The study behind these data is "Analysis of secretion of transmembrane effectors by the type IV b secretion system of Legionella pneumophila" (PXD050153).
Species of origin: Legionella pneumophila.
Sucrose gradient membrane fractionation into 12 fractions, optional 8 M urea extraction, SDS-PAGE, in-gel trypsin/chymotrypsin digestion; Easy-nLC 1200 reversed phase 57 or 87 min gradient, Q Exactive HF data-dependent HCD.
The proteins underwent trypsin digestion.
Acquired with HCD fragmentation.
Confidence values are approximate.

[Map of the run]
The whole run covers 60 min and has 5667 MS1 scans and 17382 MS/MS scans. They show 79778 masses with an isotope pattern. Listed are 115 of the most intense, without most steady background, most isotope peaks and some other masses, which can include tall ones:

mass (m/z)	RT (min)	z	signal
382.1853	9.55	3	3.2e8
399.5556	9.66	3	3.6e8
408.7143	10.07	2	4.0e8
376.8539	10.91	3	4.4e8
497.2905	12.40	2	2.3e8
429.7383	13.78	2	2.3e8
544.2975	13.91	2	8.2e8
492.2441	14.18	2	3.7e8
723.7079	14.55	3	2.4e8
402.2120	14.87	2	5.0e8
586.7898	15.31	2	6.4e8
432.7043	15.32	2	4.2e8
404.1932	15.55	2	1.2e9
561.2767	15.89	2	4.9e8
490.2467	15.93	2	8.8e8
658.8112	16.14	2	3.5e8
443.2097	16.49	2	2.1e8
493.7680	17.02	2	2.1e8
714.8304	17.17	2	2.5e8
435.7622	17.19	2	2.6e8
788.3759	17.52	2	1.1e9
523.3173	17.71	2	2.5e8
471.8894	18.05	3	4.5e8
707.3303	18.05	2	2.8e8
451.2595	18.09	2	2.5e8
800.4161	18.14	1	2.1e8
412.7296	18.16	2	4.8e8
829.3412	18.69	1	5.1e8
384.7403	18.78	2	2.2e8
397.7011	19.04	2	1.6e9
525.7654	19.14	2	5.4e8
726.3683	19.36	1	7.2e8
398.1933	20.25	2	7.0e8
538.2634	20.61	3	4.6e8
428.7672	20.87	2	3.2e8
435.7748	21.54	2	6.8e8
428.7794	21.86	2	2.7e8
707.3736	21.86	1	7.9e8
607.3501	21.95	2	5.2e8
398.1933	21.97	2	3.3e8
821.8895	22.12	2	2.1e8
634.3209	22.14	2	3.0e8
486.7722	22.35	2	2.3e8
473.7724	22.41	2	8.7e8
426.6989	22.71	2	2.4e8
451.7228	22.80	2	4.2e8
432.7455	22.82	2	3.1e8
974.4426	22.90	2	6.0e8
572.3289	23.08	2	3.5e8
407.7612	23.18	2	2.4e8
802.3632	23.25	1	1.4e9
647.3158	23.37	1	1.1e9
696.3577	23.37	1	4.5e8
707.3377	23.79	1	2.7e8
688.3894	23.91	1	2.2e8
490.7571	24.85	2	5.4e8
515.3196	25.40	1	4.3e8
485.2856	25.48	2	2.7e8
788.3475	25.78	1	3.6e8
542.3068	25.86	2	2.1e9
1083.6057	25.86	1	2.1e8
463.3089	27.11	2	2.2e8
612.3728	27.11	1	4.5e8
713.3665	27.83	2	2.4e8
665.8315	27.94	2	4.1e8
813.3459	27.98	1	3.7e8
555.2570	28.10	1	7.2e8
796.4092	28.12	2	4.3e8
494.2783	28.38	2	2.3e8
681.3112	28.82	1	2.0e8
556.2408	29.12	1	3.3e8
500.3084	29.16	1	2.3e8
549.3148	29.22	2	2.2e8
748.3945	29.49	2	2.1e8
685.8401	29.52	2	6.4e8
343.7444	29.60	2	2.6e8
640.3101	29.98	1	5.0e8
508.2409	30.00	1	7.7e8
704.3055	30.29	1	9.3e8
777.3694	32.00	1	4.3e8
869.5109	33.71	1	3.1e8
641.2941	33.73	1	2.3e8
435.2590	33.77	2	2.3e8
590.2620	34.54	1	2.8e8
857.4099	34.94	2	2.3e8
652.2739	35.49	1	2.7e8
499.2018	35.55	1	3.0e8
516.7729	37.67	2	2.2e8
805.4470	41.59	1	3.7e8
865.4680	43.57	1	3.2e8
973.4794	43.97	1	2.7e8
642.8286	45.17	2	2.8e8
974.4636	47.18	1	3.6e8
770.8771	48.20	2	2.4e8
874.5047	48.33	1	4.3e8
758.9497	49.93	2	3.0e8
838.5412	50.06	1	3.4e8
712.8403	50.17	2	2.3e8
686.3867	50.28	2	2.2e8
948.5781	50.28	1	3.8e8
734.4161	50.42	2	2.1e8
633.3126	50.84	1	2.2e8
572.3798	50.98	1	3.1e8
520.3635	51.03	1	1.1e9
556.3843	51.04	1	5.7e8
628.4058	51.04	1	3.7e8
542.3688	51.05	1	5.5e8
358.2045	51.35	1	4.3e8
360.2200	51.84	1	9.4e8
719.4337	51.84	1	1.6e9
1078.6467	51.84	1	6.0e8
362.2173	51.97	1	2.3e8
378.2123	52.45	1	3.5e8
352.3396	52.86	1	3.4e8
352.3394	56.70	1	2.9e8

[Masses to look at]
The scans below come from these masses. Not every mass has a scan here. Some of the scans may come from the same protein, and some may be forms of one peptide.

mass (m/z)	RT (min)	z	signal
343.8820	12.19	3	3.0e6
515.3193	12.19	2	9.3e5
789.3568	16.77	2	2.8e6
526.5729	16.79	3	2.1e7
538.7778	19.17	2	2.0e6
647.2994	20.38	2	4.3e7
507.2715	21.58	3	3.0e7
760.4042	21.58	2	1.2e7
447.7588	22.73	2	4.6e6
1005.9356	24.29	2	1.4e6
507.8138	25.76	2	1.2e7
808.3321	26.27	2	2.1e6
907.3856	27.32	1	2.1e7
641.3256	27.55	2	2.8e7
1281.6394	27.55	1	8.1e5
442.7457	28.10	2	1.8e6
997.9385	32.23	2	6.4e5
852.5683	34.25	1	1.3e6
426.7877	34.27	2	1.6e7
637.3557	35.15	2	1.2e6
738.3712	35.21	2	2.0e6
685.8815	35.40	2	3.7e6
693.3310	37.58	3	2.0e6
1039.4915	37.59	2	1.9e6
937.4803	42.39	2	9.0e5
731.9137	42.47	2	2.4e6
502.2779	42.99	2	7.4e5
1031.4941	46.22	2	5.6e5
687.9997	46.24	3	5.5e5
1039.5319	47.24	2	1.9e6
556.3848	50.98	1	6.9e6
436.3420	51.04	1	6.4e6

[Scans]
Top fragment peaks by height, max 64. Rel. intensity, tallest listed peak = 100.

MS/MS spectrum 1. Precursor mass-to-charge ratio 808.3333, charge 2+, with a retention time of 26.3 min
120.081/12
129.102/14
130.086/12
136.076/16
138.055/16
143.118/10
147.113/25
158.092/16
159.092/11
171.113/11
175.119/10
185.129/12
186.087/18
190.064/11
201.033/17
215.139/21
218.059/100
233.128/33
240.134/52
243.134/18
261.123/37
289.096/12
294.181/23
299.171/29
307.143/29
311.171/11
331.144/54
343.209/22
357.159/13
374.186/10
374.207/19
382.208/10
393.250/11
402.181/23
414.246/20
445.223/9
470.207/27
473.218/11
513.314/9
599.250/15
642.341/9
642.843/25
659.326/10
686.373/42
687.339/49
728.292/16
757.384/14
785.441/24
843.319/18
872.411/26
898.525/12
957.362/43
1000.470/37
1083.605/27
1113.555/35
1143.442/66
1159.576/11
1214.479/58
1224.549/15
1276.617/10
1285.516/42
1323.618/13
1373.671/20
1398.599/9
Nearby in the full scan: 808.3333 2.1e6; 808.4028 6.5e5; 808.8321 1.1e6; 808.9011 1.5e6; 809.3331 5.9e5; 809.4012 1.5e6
Labelled peaks: 147.113 y(1) | 307.143 y(2) | 470.207 y(3) | 599.250 y(4) | 728.292 y(5) | 843.319 y(6) | 957.362 y(7) | 1143.442 y(8) | 1214.479 y(9) | 1285.516 y(10) | 1398.599 y(11) | 218.059 b(2) | 331.144 b(3) | 402.181 b(4) | 473.218 b(5) | 129.102 y(1)-H2O | 130.086 y(1)-NH3 | 190.064 a(2) | 374.186 a(4) | 445.223 a(5) | 185.129 internal LA | 136.076 immonium Y | 159.092 immonium W
Possible identities:
1. GC(+57.02)LAAWNDEEYC(+57.02)K, 99%

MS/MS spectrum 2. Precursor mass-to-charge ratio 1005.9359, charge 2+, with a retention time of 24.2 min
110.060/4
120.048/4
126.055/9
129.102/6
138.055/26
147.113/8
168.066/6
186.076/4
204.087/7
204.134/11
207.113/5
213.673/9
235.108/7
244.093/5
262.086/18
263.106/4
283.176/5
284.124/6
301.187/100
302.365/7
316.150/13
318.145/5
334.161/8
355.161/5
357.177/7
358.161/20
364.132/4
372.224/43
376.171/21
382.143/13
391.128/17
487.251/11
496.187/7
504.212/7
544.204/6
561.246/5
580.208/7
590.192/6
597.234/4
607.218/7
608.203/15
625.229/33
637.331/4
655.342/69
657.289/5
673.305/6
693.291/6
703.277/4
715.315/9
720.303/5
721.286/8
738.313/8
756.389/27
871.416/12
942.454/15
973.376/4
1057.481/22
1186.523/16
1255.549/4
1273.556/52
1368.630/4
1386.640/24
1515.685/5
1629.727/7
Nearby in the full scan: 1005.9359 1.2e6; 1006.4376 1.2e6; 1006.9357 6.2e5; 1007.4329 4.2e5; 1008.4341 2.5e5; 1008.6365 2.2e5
Labelled peaks: 147.113 y(1) | 204.134 y(2) | 301.187 y(3) | 372.224 y(4) | 487.251 y(5) | 655.342 y(7) | 756.389 y(8) | 871.416 y(9) | 942.454 y(10) | 1057.481 y(11) | 1186.523 y(12) | 1273.556 y(13) | 1386.640 y(14) | 1515.685 y(15) | 1629.727 y(16) | 235.108 b(2) | 382.143 b(3) | 496.187 b(4) | 625.229 b(5) | 738.313 b(6) | 129.102 y(1)-H2O | 283.176 y(3)-H2O | 637.331 y(7)-H2O | 1255.549 y(13)-H2O | 1368.630 y(14)-H2O | 318.145 b(3)-CH4SO | 364.132 b(3)-H2O | 607.218 b(5)-H2O | 608.203 b(5)-NH3 | 720.303 b(6)-H2O | 721.286 b(6)-NH3 | 207.113 a(2) | 597.234 a(5) | 244.093 internal NE | 262.086 internal M(+15.99)N | 284.124 internal PAD | 355.161 internal PADA | 357.177 internal NEL | 391.128 internal M(+15.99)NE | 504.212 internal M(+15.99)NEL
Possible identities:
1. SFM(+15.99)NELSEDADTPADAPGK, 99%

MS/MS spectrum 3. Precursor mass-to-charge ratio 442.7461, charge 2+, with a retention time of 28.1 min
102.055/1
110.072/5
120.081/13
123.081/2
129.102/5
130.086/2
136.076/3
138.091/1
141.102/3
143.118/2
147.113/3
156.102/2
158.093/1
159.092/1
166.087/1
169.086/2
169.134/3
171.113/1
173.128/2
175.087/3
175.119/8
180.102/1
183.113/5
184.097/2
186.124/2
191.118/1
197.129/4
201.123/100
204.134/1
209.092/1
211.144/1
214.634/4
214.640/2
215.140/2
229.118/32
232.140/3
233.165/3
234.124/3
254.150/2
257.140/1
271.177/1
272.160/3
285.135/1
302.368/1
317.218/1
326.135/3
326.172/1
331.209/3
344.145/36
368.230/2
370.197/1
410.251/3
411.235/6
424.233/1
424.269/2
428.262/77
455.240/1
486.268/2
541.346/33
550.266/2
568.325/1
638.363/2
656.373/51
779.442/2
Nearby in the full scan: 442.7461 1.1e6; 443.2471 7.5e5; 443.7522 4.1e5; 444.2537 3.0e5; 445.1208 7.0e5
Labelled peaks: 175.119 y(1) | 232.140 y(2) | 331.209 y(3) | 428.262 y(4) | 214.634 y(4)++ | 541.346 y(5) | 271.177 y(5)++ | 656.373 y(6) | 229.118 b(2) | 344.145 b(3) | 158.093 y(1)-NH3 | 410.251 y(4)-H2O | 411.235 y(4)-NH3 | 638.363 y(6)-H2O | 326.135 b(3)-H2O | 201.123 a(2) | 169.134 internal PV-CO | 197.129 internal PV | 211.144 internal LP | 254.150 internal PVG | 326.172 internal DLP
Possible identities:
1. DLDLPVGR, 99%

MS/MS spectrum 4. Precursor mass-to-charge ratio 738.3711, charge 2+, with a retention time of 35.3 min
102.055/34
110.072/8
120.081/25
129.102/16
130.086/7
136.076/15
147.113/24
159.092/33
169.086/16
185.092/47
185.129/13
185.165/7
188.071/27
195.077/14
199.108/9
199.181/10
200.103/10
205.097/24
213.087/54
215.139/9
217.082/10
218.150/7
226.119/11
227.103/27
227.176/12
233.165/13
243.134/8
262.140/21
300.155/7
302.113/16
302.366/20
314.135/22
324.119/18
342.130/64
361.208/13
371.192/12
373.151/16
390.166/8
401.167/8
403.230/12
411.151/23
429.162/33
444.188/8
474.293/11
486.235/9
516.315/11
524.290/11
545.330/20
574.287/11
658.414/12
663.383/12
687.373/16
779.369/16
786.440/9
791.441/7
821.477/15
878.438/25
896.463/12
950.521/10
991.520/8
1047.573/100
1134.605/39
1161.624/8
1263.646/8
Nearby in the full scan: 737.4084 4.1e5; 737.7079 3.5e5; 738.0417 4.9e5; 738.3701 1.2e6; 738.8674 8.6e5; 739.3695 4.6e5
Labelled peaks: 147.113 y(1) | 262.140 y(2) | 361.208 y(3) | 474.293 y(4) | 545.330 y(5) | 658.414 y(6) | 821.477 y(7) | 950.521 y(8) | 1047.573 y(9) | 524.290 y(9)++ | 1134.605 y(10) | 1263.646 y(11) | 213.087 b(2) | 342.130 b(3) | 429.162 b(4) | 129.102 y(1)-H2O | 130.086 y(1)-NH3 | 195.077 b(2)-H2O | 324.119 b(3)-H2O | 411.151 b(4)-H2O | 185.092 a(2) | 314.135 a(3) | 401.167 a(4) | 185.129 internal LA | 199.108 internal PE-CO | 217.082 internal ES | 227.103 internal PE | 390.166 internal PEY | 574.287 internal PEYLA | 687.373 internal PEYLAL | 102.055 immonium E | 136.076 immonium Y
Possible identities:
1. DPESPEYLALVDK, 99%

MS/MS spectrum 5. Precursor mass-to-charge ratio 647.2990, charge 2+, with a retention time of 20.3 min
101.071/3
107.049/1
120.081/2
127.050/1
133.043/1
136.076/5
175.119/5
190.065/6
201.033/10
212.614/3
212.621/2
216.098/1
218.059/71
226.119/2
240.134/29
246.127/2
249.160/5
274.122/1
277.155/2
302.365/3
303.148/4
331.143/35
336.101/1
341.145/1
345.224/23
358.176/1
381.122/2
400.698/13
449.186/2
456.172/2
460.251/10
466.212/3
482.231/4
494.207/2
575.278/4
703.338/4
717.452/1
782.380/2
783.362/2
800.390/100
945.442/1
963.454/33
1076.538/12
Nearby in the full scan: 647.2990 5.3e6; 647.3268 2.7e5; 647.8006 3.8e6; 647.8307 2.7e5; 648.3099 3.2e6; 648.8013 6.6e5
Labelled peaks: 175.119 y(1) | 345.224 y(3) | 460.251 y(4) | 575.278 y(5) | 703.338 y(6) | 800.390 y(7) | 400.698 y(7)++ | 963.454 y(8) | 482.231 y(8)++ | 1076.538 y(9) | 218.059 b(2) | 331.143 b(3) | 494.207 b(4) | 782.380 y(7)-H2O | 783.362 y(7)-NH3 | 945.442 y(8)-H2O | 190.065 a(2) | 303.148 a(3) | 466.212 a(4) | 226.119 internal PQ | 246.127 internal C(+57.02)I-CO | 249.160 internal IY-CO | 274.122 internal C(+57.02)I | 277.155 internal IY | 341.145 internal PQD | 456.172 internal PQDD | 101.071 immonium Q | 133.043 immonium C(cam) | 136.076 immonium Y
Possible identities:
1. GC(+57.02)IYPQDDGIR, 99%

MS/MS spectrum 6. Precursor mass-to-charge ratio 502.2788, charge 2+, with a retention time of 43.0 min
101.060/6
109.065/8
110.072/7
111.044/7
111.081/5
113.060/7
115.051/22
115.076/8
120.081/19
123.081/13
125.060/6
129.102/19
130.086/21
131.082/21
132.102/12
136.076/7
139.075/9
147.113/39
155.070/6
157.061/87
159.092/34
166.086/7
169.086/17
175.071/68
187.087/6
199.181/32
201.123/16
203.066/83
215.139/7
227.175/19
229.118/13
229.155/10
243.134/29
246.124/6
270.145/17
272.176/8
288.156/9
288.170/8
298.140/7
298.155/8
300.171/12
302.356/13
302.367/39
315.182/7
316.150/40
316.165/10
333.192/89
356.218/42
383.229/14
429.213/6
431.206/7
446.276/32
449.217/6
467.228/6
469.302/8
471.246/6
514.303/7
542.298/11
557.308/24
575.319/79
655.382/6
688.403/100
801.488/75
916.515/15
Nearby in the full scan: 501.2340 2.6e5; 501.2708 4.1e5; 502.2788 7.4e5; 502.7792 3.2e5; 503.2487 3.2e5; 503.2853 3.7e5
Labelled peaks: 147.113 y(1) | 333.192 y(2) | 446.276 y(3) | 575.319 y(4) | 688.403 y(5) | 801.488 y(6) | 916.515 y(7) | 203.066 b(2) | 316.150 b(3) | 129.102 y(1)-H2O | 130.086 y(1)-NH3 | 315.182 y(2)-H2O | 316.165 y(2)-NH3 | 557.308 y(4)-H2O | 298.140 b(3)-H2O | 175.071 a(2) | 288.156 a(3) | 199.181 internal LL-CO | 201.123 internal DL-CO | 215.139 internal LE-CO | 227.175 internal LL | 229.118 internal DL | 243.134 internal LE | 272.176 internal LW-CO | 300.171 internal LW | 356.218 internal LLE | 429.213 internal ELW | 469.302 internal LLEL | 471.246 internal DLLE | 542.298 internal LELW | 159.092 immonium W
Possible identities:
1. SDLLELWK, 99%

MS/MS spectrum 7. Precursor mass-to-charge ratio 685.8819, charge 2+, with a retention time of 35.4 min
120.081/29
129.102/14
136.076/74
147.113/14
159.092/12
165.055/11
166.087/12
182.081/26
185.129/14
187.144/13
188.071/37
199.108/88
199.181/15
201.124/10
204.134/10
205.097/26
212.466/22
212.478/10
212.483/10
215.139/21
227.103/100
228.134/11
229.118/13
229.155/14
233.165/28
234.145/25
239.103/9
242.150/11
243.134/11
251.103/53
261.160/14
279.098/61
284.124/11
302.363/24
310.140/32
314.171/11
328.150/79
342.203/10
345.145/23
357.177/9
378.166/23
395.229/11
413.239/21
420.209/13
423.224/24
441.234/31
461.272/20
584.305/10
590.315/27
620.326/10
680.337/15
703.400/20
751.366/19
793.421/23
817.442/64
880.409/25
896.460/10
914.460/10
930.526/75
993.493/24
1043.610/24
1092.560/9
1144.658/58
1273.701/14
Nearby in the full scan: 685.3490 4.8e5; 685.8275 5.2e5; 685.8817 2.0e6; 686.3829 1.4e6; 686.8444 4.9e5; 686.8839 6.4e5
Labelled peaks: 147.113 y(1) | 234.145 y(2) | 461.272 y(4) | 590.315 y(5) | 703.400 y(6) | 817.442 y(7) | 930.526 y(8) | 1043.610 y(9) | 1144.658 y(10) | 1273.701 y(11) | 227.103 b(2) | 328.150 b(3) | 441.234 b(4) | 129.102 y(1)-H2O | 310.140 b(3)-H2O | 423.224 b(4)-H2O | 199.108 a(2) | 413.239 a(4) | 187.144 internal TI-CO | 201.124 internal LS | 215.139 internal TI | 228.134 internal IN | 243.134 internal IE | 357.177 internal NIE
Possible identities:
1. PETIINIENLSK, 99%
Probable second peptide in the scan: DYVIEMSLSEGK (2+, m/z 685.83): 204.134 y(2) | 279.098 b(2) | 378.166 b(3) | 420.209 y(4) | 620.326 y(6) | 751.366 y(7) | 880.409 y(8) | 993.493 y(9) | 1092.560 y(10)

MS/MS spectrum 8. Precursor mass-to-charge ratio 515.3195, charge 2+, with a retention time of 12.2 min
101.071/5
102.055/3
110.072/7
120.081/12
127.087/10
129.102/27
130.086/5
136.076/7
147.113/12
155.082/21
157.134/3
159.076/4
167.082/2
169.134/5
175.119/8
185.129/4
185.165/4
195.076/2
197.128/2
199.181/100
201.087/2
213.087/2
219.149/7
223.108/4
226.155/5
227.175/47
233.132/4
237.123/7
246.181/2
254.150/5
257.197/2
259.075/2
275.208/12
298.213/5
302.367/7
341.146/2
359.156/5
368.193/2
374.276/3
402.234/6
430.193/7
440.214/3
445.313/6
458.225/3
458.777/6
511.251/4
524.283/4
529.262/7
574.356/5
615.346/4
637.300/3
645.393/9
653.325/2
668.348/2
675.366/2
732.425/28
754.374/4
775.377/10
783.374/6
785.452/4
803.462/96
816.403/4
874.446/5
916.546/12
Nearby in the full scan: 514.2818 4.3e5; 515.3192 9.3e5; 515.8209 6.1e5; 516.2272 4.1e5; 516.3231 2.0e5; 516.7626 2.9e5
Labelled peaks: 147.113 y(1) | 275.208 y(2) | 374.276 y(3) | 445.313 y(4) | 574.356 y(5) | 645.393 y(6) | 732.425 y(7) | 803.462 y(8) | 402.234 y(8)++ | 916.546 y(9) | 458.777 y(9)++ | 227.175 b(2) | 298.213 b(3) | 129.102 y(1)-H2O | 130.086 y(1)-NH3 | 257.197 y(2)-H2O | 785.452 y(8)-H2O | 199.181 a(2) | 157.134 internal LA-CO | 159.076 internal AS | 185.129 internal LA | 201.087 internal AE | 359.156 internal ASAE | 102.055 immonium E
Possible identities:
1. LLASAEAVKK, 99%

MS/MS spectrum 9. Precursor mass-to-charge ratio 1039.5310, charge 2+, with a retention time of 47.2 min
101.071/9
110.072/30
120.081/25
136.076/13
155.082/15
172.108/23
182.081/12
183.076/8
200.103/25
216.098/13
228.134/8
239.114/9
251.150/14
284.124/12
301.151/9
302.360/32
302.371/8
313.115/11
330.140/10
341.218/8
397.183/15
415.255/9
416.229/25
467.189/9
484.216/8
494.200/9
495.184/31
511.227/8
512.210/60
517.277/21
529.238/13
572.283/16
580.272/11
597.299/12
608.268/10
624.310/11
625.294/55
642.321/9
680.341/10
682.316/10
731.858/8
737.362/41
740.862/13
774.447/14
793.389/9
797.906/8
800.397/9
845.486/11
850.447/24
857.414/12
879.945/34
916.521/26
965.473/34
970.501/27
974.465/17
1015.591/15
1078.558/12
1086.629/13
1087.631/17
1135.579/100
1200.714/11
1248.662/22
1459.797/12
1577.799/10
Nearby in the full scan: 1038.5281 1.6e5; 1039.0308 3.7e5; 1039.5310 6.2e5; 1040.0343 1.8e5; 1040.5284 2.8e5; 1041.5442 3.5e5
Labelled peaks: 774.447 y(7) | 845.486 y(8) | 916.521 y(9) | 1015.591 y(10) | 1086.629 y(11) | 120.081 immonium F | 1087.631 y(11) isotope
Possible identities:
1. GVGPFC(+57.02)GSDLAVAAGTTLLNR with an M+2 precursor, 90%

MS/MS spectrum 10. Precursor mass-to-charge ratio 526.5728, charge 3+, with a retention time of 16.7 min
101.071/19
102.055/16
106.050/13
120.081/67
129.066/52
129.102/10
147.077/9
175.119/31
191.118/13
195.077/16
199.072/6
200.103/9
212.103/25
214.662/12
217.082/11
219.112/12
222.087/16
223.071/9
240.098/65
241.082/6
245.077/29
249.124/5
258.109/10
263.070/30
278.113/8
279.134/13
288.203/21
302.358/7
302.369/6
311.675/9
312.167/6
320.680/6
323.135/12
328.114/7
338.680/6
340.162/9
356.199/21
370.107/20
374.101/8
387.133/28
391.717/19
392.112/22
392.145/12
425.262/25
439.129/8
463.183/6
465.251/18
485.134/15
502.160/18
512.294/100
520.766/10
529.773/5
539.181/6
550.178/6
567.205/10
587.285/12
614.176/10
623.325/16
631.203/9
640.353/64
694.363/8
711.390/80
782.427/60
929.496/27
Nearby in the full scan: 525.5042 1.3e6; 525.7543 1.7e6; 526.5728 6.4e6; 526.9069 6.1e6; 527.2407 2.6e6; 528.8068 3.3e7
Labelled peaks: 175.119 y(1) | 288.203 y(2) | 425.262 y(3) | 512.294 y(4) | 640.353 y(5) | 320.680 y(5)++ | 711.390 y(6) | 356.199 y(6)++ | 782.427 y(7) | 391.717 y(7)++ | 929.496 y(8) | 465.251 y(8)++ | 529.773 y(9)++ | 587.285 y(10)++ | 258.109 b(2) | 623.325 y(5)-NH3 | 311.675 y(5)-H2O++ | 312.167 y(5)-NH3++ | 694.363 y(6)-NH3 | 520.766 y(9)-H2O++ | 240.098 b(2)-H2O | 241.082 b(2)-NH3 | 387.133 b(3)-H2O | 502.160 b(4)-H2O | 631.203 b(5)-H2O | 102.055 a(1) | 191.118 internal FA-CO | 200.103 internal AQ | 217.082 internal DE-CO | 219.112 internal FA | 245.077 internal DE | 263.070 internal M(+15.99)D | 374.101 internal M(+15.99)DE-H2O | 392.112 internal M(+15.99)DE | 392.145 internal DEF | 463.183 internal DEFA | 539.181 internal M(+15.99)DEF | 101.071 immonium Q | 120.081 immonium F
Possible identities:
1. EQM(+15.99)DEFAAQSHLR, 99%

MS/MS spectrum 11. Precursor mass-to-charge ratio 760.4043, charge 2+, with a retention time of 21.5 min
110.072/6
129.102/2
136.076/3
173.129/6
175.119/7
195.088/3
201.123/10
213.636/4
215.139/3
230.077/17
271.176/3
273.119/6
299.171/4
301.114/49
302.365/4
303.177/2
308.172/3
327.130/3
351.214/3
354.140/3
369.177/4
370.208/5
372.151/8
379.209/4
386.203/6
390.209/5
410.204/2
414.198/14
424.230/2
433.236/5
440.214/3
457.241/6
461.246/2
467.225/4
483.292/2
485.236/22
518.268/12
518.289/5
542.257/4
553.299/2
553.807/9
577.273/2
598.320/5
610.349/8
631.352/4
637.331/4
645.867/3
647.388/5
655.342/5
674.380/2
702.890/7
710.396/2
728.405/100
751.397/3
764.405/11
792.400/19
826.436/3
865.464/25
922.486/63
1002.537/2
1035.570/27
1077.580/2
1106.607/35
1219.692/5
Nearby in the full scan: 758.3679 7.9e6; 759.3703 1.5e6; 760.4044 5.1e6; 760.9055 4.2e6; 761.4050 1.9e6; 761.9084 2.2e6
Labelled peaks: 175.119 y(1) | 303.177 y(3) | 390.209 y(4) | 461.246 y(5) | 518.268 y(6) | 631.352 y(7) | 728.405 y(8) | 865.464 y(9) | 433.236 y(9)++ | 922.486 y(10) | 1035.570 y(11) | 518.289 y(11)++ | 1106.607 y(12) | 553.807 y(12)++ | 1219.692 y(13) | 610.349 y(13)++ | 645.867 y(14)++ | 674.380 y(15)++ | 702.890 y(16)++ | 230.077 b(3) | 301.114 b(4) | 414.198 b(5) | 485.236 b(6) | 598.320 b(7) | 655.342 b(8) | 792.400 b(9) | 1002.537 b(11) | 710.396 y(8)-H2O | 424.230 y(9)-H2O++ | 467.225 b(6)-H2O | 637.331 b(8)-H2O | 273.119 a(4) | 386.203 a(5) | 457.241 a(6) | 764.405 a(9) | 751.397 precursor-H2O++ | 195.088 internal GH | 299.171 internal GGAI | 308.172 internal LGH | 379.209 internal ALGH | 110.072 immonium H
Possible identities:
1. DGGAIALGHPIGASGAR, 99%

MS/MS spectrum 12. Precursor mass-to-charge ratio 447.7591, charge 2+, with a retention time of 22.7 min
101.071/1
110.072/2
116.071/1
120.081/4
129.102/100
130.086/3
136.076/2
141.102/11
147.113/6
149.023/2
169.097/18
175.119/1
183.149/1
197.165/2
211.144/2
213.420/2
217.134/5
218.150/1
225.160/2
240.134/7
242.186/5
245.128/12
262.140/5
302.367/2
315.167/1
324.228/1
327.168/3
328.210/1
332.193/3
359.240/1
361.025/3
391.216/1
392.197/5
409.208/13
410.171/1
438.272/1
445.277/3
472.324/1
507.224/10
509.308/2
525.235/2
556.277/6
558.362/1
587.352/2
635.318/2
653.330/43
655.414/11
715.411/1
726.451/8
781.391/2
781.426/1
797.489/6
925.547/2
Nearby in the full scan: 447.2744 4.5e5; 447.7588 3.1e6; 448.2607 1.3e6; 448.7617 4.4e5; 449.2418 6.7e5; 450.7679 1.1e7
Labelled peaks: 147.113 y(1) | 262.140 y(2) | 409.208 y(3) | 556.277 y(4) | 653.330 y(5) | 327.168 y(5)++ | 781.426 y(6) | 391.216 y(6)++ | 242.186 b(2) | 129.102 y(1)-H2O | 130.086 y(1)-NH3 | 635.318 y(5)-H2O | 225.160 b(2)-NH3 | 392.197 internal PFF | 410.171 internal FFD | 507.224 internal PFFD | 120.081 immonium F
Possible identities:
1. LKPFFDK, 99%

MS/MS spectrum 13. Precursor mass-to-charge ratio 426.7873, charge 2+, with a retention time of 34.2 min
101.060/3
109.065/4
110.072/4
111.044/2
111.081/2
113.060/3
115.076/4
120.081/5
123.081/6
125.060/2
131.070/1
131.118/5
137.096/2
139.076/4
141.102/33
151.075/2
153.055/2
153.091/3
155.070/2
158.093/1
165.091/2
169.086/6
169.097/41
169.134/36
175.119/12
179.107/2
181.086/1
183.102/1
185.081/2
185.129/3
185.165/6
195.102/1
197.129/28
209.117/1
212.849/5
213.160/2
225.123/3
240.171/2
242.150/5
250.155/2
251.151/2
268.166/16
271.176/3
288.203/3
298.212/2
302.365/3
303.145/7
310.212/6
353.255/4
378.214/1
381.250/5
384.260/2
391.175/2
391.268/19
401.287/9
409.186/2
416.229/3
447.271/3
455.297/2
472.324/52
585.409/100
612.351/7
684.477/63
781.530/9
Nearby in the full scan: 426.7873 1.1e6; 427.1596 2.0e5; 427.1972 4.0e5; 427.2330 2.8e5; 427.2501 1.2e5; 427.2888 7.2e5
Labelled peaks: 175.119 y(1) | 288.203 y(2) | 401.287 y(3) | 472.324 y(4) | 585.409 y(5) | 684.477 y(6) | 781.530 y(7) | 391.268 y(7)++ | 169.097 b(2) | 268.166 b(3) | 381.250 b(4) | 158.093 y(1)-NH3 | 271.176 y(2)-NH3 | 384.260 y(3)-NH3 | 455.297 y(4)-NH3 | 250.155 b(3)-H2O | 141.102 a(2) | 240.171 a(3) | 353.255 a(4) | 169.134 internal PV-CO | 185.129 internal IA | 185.165 internal VI-CO | 197.129 internal PV | 213.160 internal VI | 298.212 internal IAL | 310.212 internal PVI
Possible identities:
1. APVIALLR, 99%

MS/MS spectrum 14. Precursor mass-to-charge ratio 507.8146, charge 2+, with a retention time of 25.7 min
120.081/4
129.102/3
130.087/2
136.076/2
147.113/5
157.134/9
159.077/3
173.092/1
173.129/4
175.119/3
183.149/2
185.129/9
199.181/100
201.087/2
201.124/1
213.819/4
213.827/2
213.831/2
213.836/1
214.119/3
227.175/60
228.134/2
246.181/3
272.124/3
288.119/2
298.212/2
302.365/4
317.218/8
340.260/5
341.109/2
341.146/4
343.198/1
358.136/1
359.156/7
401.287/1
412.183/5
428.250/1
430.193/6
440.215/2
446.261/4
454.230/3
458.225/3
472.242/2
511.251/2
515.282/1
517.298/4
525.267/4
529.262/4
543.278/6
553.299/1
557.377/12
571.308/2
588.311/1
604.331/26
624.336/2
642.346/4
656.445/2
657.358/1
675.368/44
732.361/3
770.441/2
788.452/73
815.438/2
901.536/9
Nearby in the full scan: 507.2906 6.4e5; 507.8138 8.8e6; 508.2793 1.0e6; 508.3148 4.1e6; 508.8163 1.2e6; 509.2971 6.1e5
Labelled peaks: 147.113 y(1) | 246.181 y(2) | 317.218 y(3) | 446.261 y(4) | 517.298 y(5) | 604.331 y(6) | 675.368 y(7) | 788.452 y(8) | 901.536 y(9) | 227.175 b(2) | 340.260 b(3) | 129.102 y(1)-H2O | 130.087 y(1)-NH3 | 428.250 y(4)-H2O | 657.358 y(7)-H2O | 770.441 y(8)-H2O | 199.181 a(2) | 157.134 internal LA-CO | 159.077 internal AS | 173.092 internal AE-CO | 185.129 internal LA | 201.087 internal AE | 272.124 internal AEA | 288.119 internal SAE | 298.212 internal LLA | 343.198 internal LASA | 359.156 internal ASAE
Possible identities:
1. LLLASAEAVK, 99%

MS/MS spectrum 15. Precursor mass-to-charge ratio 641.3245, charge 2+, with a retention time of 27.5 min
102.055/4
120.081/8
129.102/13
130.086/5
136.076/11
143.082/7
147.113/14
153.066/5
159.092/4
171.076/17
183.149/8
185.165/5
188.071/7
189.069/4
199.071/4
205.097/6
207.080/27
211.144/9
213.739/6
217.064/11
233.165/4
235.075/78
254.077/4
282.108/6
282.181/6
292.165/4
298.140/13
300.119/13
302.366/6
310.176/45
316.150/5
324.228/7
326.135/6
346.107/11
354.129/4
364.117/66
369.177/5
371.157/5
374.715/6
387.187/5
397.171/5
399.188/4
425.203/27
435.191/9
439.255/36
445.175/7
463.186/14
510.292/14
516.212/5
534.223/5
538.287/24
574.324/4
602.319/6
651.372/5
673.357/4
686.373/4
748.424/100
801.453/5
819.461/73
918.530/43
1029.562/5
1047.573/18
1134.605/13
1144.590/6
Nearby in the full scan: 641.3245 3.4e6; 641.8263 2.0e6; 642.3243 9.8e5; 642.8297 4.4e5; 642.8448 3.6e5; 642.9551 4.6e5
Labelled peaks: 147.113 y(1) | 310.176 y(2) | 425.203 y(3) | 538.287 y(4) | 651.372 y(5) | 748.424 y(6) | 374.715 y(6)++ | 819.461 y(7) | 918.530 y(8) | 1047.573 y(9) | 1134.605 y(10) | 235.075 b(2) | 364.117 b(3) | 463.186 b(4) | 534.223 b(5) | 129.102 y(1)-H2O | 130.086 y(1)-NH3 | 292.165 y(2)-H2O | 801.453 y(7)-H2O | 1029.562 y(9)-H2O | 171.076 b(2)-CH4SO | 217.064 b(2)-H2O | 300.119 b(3)-CH4SO | 346.107 b(3)-H2O | 399.188 b(4)-CH4SO | 445.175 b(4)-H2O | 516.212 b(5)-H2O | 207.080 a(2) | 435.191 a(4) | 183.149 internal PI-CO | 211.144 internal PI | 282.181 internal API | 298.140 internal SEV-H2O | 316.150 internal SEV | 324.228 internal PII | 387.187 internal SEVA | 439.255 internal PIID | 602.319 internal PIIDY | 102.055 immonium E | 136.076 immonium Y
Possible identities:
1. M(+15.99)SEVAPIIDYK, 99%

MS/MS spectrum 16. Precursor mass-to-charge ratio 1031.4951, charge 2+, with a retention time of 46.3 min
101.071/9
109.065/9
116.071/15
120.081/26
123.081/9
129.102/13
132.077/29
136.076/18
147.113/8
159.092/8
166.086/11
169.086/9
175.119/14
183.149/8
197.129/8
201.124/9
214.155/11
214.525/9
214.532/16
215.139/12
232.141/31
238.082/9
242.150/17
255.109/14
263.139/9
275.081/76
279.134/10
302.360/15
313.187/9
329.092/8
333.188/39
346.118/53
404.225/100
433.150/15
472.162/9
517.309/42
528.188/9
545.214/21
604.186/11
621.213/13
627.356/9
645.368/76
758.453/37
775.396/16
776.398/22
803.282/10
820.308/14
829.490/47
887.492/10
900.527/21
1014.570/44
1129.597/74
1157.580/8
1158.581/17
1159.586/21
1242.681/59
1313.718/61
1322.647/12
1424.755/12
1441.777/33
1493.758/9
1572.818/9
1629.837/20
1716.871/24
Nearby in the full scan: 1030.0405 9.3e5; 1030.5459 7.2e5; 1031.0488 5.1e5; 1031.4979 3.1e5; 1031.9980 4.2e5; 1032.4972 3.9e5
Labelled peaks: 175.119 y(1) | 232.141 y(2) | 333.188 y(3) | 404.225 y(4) | 517.309 y(5) | 645.368 y(6) | 758.453 y(7) | 829.490 y(8) | 900.527 y(9) | 1014.570 y(10) | 1129.597 y(11) | 1242.681 y(12) | 1313.718 y(13) | 1441.777 y(14) | 1572.818 y(15) | 1629.837 y(16) | 1716.871 y(17) | 275.081 b(2) | 346.118 b(3) | 433.150 b(4) | 621.213 b(6) | 820.308 b(8) | 627.356 y(6)-H2O | 1424.755 y(14)-NH3 | 329.092 b(3)-NH3 | 472.162 b(5)-H2O | 604.186 b(6)-NH3 | 803.282 b(8)-NH3 | 214.155 internal IQ-CO | 242.150 internal IQ | 313.187 internal QAL | 101.071 immonium Q
Possible identities:
1. NC(+57.02)ASGMQALDNAAIQIATGR, 99%

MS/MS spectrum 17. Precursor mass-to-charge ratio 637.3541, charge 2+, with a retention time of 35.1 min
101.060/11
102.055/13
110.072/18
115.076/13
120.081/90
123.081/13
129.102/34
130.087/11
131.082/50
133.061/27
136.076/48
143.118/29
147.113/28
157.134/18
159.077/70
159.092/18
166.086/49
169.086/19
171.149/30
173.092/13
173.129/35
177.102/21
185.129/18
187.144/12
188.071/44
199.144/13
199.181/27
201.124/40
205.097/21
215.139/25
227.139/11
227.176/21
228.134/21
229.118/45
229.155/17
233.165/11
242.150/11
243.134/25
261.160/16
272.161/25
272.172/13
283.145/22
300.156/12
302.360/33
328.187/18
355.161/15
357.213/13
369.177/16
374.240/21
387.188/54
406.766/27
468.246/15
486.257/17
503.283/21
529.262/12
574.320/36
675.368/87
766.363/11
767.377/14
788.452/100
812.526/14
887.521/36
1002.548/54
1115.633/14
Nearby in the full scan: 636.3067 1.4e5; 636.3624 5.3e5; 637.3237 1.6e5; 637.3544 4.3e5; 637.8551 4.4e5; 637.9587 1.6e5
Labelled peaks: 147.113 y(1) | 374.240 y(3) | 503.283 y(4) | 574.320 y(5) | 675.368 y(6) | 788.452 y(7) | 887.521 y(8) | 1002.548 y(9) | 1115.633 y(10) | 159.077 b(2) | 272.161 b(3) | 387.188 b(4) | 486.257 b(5) | 129.102 y(1)-H2O | 130.087 y(1)-NH3 | 357.213 y(3)-NH3 | 369.177 b(4)-H2O | 468.246 b(5)-H2O | 131.082 a(2) | 300.156 internal ALD | 328.187 internal LDV | 102.055 immonium E
Possible identities:
1. SALDVLTAENLK, 99%

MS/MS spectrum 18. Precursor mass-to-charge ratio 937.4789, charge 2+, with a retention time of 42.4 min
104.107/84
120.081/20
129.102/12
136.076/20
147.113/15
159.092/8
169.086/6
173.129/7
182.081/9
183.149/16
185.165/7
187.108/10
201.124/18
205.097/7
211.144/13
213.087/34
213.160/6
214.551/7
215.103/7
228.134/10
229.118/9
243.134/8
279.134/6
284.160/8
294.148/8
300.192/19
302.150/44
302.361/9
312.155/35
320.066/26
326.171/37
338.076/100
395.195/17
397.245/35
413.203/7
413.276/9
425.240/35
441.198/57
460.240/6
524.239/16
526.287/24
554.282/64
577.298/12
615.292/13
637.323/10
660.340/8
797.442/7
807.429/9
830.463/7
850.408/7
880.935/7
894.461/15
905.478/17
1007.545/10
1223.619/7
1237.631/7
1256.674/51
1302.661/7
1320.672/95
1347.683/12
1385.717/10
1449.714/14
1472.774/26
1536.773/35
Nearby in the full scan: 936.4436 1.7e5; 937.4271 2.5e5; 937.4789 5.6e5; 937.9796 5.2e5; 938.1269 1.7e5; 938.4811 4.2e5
Labelled peaks: 147.113 y(1) | 294.148 y(2) | 395.195 y(3) | 524.239 y(4) | 637.323 y(5) | 807.429 y(7) | 894.461 y(8) | 1007.545 y(9) | 1223.619 y(11) | 1320.672 y(12) | 1449.714 y(13) | 880.935 y(16)++ | 211.144 b(2) | 326.171 b(3) | 425.240 b(4) | 554.282 b(5) | 1237.631 b(12) | 129.102 y(1)-H2O | 460.240 y(4)-CH4SO | 830.463 y(8)-CH4SO | 1256.674 y(12)-CH4SO | 1302.661 y(12)-H2O | 1385.717 y(13)-CH4SO | 183.149 a(2) | 397.245 a(4) | 526.287 a(5) | 905.478 precursor-CH4SO++ | 312.155 internal PDV | 413.203 internal VEPS | 441.198 internal PDVE
Possible identities:
1. LPDVEPSELSGLIETM(+15.99)K, 99%

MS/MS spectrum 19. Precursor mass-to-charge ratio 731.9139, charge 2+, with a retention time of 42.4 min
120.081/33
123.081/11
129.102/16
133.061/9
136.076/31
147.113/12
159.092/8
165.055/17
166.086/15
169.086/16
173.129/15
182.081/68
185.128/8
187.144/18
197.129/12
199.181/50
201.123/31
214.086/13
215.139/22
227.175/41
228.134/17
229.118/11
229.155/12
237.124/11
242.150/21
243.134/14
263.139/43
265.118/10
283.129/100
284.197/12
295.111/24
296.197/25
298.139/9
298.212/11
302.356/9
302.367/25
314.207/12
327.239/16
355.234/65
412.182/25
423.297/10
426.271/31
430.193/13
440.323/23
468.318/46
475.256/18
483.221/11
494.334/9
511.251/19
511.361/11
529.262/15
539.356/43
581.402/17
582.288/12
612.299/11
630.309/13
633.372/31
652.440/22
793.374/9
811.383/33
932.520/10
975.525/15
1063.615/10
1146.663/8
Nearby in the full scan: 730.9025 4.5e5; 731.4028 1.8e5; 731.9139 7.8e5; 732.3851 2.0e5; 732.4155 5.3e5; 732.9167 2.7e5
Labelled peaks: 182.081 y(1) | 283.129 y(2) | 811.383 y(8) | 227.175 b(2) | 298.212 b(3) | 355.234 b(4) | 468.318 b(5) | 581.402 b(6) | 652.440 b(7) | 265.118 y(2)-H2O | 793.374 y(8)-H2O | 1063.615 b(12)-H2O | 199.181 a(2) | 327.239 a(4) | 440.323 a(5) | 242.150 internal IAG | 284.197 internal GLI | 430.193 internal PSSGT | 529.262 internal PSSGTV | 136.076 immonium Y
Possible identities:
1. IIAGLIAPSSGTVTY, 99%

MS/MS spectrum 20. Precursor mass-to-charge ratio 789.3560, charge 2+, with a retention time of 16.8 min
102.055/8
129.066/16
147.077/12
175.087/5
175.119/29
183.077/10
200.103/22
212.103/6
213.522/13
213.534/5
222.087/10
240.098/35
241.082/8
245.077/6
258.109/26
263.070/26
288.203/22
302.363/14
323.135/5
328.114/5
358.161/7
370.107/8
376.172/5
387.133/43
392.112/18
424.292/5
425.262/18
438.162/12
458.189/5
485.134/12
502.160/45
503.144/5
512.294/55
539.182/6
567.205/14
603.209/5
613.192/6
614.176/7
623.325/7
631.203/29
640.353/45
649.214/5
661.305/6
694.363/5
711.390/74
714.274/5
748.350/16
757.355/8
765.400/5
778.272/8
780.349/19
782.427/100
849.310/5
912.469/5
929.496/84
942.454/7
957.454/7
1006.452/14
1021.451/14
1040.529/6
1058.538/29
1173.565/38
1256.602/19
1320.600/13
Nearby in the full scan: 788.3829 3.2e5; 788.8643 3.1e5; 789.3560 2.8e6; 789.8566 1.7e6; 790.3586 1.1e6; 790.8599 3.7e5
Same neutral mass as scan 10, in a different charge state and at about the same time. Recurring here: scan 10's y(1), y(2), y(3), y(4), y(5), y(6), y(7) and y(8).
Labelled peaks: 175.119 y(1) | 288.203 y(2) | 425.262 y(3) | 512.294 y(4) | 640.353 y(5) | 711.390 y(6) | 782.427 y(7) | 929.496 y(8) | 1058.538 y(9) | 1173.565 y(10) | 1320.600 y(11) | 258.109 b(2) | 649.214 b(5) | 623.325 y(5)-NH3 | 694.363 y(6)-NH3 | 765.400 y(7)-NH3 | 912.469 y(8)-NH3 | 1040.529 y(9)-H2O | 1256.602 y(11)-CH4SO | 240.098 b(2)-H2O | 241.082 b(2)-NH3 | 387.133 b(3)-H2O | 502.160 b(4)-H2O | 503.144 b(4)-NH3 | 631.203 b(5)-H2O | 778.272 b(6)-H2O | 849.310 b(7)-H2O | 102.055 a(1) | 757.355 precursor-CH4SO++ | 780.349 precursor-H2O++ | 200.103 internal AQ | 245.077 internal DE | 263.070 internal M(+15.99)D | 392.112 internal M(+15.99)DE | 539.182 internal M(+15.99)DEF
Possible identities:
1. EQM(+15.99)DEFAAQSHLR, 99%

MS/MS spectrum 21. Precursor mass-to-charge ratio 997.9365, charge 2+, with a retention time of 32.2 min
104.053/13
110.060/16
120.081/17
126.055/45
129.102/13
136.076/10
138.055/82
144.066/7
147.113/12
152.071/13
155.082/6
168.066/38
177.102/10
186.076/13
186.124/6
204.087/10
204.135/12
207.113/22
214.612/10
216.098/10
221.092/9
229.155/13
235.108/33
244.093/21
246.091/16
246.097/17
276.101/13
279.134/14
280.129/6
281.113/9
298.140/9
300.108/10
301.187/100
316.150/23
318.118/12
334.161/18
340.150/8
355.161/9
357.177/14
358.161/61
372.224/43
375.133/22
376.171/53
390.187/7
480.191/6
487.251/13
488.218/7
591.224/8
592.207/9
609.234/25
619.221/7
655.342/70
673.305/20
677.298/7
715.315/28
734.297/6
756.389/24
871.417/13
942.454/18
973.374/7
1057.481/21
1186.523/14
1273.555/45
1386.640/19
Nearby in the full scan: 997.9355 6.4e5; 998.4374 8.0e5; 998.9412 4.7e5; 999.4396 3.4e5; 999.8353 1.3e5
Relative to scan 2, this peptide measures about 16.00 Da lighter. Recurring here: that scan's y(7), y(8), y(9), y(10), y(11), y(12), y(13) and y(14). Moved by the same mass: that scan's b(4) to 480.191, b(5) to 609.234.
Labelled peaks: 147.113 y(1) | 204.135 y(2) | 301.187 y(3) | 372.224 y(4) | 487.251 y(5) | 655.342 y(7) | 756.389 y(8) | 871.417 y(9) | 942.454 y(10) | 1057.481 y(11) | 1186.523 y(12) | 1273.555 y(13) | 1386.640 y(14) | 235.108 b(2) | 480.191 b(4) | 609.234 b(5) | 129.102 y(1)-H2O | 186.124 y(2)-H2O | 591.224 b(5)-H2O | 592.207 b(5)-NH3 | 207.113 a(2) | 155.082 internal PG | 216.098 internal NE-CO | 244.093 internal NE | 246.091 internal MN | 355.161 internal PADA | 357.177 internal NEL | 375.133 internal MNE | 488.218 internal MNEL | 104.053 immonium M | 120.081 immonium F
Possible identities:
1. SFMNELSEDADTPADAPGK, 99%

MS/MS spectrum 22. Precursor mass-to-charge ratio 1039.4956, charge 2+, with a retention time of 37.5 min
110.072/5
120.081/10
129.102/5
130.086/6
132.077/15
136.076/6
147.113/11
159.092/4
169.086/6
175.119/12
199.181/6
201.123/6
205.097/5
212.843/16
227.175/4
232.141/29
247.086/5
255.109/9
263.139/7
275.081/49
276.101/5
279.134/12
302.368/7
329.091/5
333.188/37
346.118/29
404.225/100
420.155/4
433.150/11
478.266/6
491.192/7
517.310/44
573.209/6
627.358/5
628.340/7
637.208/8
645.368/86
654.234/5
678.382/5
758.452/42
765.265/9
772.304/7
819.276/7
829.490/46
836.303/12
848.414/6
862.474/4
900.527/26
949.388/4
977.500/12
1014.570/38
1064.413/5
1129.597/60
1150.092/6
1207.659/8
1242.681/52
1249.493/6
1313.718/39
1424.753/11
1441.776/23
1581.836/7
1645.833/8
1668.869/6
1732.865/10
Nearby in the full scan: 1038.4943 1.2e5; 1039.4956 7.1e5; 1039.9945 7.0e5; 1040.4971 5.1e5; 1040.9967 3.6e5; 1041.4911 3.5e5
Compared with scan 16, this peptide measures about 16.00 Da heavier. The peaks in common include that scan's y(7), y(8), y(9), y(10), y(11), y(12), y(13) and y(14). Moved by the same mass: scan 16's b(6) to 637.208, b(8) to 836.303, y(16) to 1645.833, y(17) to 1732.865.
Labelled peaks: 175.119 y(1) | 232.141 y(2) | 333.188 y(3) | 404.225 y(4) | 517.310 y(5) | 645.368 y(6) | 758.452 y(7) | 829.490 y(8) | 900.527 y(9) | 1014.570 y(10) | 1129.597 y(11) | 1242.681 y(12) | 1313.718 y(13) | 1441.776 y(14) | 1645.833 y(16) | 1732.865 y(17) | 275.081 b(2) | 346.118 b(3) | 433.150 b(4) | 637.208 b(6) | 765.265 b(7) | 836.303 b(8) | 949.388 b(9) | 1064.413 b(10) | 1249.493 b(12) | 627.358 y(6)-H2O | 628.340 y(6)-NH3 | 1424.753 y(14)-NH3 | 1581.836 y(16)-CH4SO | 1668.869 y(17)-CH4SO | 329.091 b(3)-NH3 | 573.209 b(6)-CH4SO | 772.304 b(8)-CH4SO | 819.276 b(8)-NH3 | 247.086 a(2) | 276.101 internal M(+15.99)Q | 420.155 internal SGM(+15.99)Q
Possible identities:
1. NC(+57.02)ASGM(+15.99)QALDNAAIQIATGR, 99%

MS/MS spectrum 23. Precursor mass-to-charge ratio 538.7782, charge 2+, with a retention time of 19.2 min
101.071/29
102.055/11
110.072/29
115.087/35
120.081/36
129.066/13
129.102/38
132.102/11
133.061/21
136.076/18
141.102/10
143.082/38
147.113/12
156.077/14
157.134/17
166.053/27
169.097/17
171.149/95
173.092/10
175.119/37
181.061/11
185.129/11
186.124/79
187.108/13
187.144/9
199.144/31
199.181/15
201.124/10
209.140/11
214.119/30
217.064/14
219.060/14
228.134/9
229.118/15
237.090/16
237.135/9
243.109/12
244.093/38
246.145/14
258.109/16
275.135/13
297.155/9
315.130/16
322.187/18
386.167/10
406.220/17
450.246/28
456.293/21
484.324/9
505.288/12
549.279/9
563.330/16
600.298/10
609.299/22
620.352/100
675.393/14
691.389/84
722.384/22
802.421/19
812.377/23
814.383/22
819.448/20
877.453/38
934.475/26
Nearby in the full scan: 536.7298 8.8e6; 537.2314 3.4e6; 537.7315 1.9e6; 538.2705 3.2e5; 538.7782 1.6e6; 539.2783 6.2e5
Labelled peaks: 175.119 y(1) | 322.187 y(2) | 450.246 y(3) | 563.330 y(4) | 620.352 y(5) | 691.389 y(6) | 819.448 y(7) | 934.475 y(8) | 143.082 b(2) | 258.109 b(3) | 386.167 b(4) | 802.421 y(7)-NH3 | 609.299 b(7)-H2O | 115.087 a(2) | 315.130 internal ADQ | 101.071 immonium Q | 120.081 immonium F
Possible identities:
1. AADQAGIQFR, 99%

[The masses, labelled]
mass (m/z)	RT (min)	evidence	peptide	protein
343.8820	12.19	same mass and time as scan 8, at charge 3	LLASAEAVKK	Thiolase (Q5ZV43)
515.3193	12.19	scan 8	LLASAEAVKK	Thiolase (Q5ZV43)
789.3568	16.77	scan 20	EQM(+15.99)DEFAAQSHLR	Thiolase (Q5ZV43)
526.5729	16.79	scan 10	EQM(+15.99)DEFAAQSHLR	Thiolase (Q5ZV43)
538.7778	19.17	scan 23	AADQAGIQFR	mnmG
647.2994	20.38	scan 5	GC(+57.02)IYPQDDGIR	Thiolase (Q5ZV43)
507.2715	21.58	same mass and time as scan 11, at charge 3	DGGAIALGHPIGASGAR	Thiolase (Q5ZV43)
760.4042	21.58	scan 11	DGGAIALGHPIGASGAR	Thiolase (Q5ZV43)
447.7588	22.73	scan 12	LKPFFDK	Thiolase (Q5ZV43)
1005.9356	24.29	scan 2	SFM(+15.99)NELSEDADTPADAPGK	DUF3298/DUF4163 domain-containing protein (A0A2S6F1G7)
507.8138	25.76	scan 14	LLLASAEAVK	Thiolase (Q5ZV43)
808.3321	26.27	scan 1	GC(+57.02)LAAWNDEEYC(+57.02)K	Thiolase (Q5ZV43)
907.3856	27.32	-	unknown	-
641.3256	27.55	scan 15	M(+15.99)SEVAPIIDYK	Thiolase (Q5ZV43)
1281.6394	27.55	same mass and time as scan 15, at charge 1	M(+15.99)SEVAPIIDYK	Thiolase (Q5ZV43)
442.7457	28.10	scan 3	DLDLPVGR	mnmG
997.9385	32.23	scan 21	SFMNELSEDADTPADAPGK	DUF3298/DUF4163 domain-containing protein (A0A2S6F1G7)
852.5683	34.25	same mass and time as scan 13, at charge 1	APVIALLR	Thiolase (Q5ZV43)
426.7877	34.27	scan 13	APVIALLR	Thiolase (Q5ZV43)
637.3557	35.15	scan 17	SALDVLTAENLK	cmpD
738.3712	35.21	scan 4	DPESPEYLALVDK	cmpD
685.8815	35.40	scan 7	PETIINIENLSK	cmpD
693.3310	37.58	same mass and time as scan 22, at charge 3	NC(+57.02)ASGM(+15.99)QALDNAAIQIATGR	Thiolase (Q5ZV43)
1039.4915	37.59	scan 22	NC(+57.02)ASGM(+15.99)QALDNAAIQIATGR	Thiolase (Q5ZV43)
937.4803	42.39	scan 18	LPDVEPSELSGLIETM(+15.99)K	cmpD
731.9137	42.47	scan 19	IIAGLIAPSSGTVTY	cmpD
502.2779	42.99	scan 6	SDLLELWK	cmpD
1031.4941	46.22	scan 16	NC(+57.02)ASGMQALDNAAIQIATGR	Thiolase (Q5ZV43)
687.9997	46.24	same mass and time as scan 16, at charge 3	NC(+57.02)ASGMQALDNAAIQIATGR	Thiolase (Q5ZV43)
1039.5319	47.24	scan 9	GVGPFC(+57.02)GSDLAVAAGTTLLNR with an M+2 precursor	Thiolase (Q5ZV43)
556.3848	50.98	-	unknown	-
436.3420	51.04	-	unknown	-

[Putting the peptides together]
- Scans 1, 5, 8, 9, 10, 11, 12, 13, 14, 15, 16, 20 and 22: 11 peptides of Thiolase (lpg1597, Q5ZV43). These scans cover residues 27-47, 94-113, 165-172, 199-211, 221-242, 253-259, 279-289, 348-360 and 380-396 of its 439 residues.
- Scans 3 and 23: 2 peptides of tRNA uridine 5-carboxymethylaminomethyl modification enzyme MnmG (mnmG, Q5ZRJ2). These scans cover residues 73-82 and 189-196 of its 624 residues.
- Scans 4, 6, 7, 17, 18 and 19: 6 peptides of ABC transporter ATP-binding protein (cmpD, A0A131N1D7). These scans cover residues 2-13, 55-69, 166-185, 234-246 and 274-290 of its 432 residues.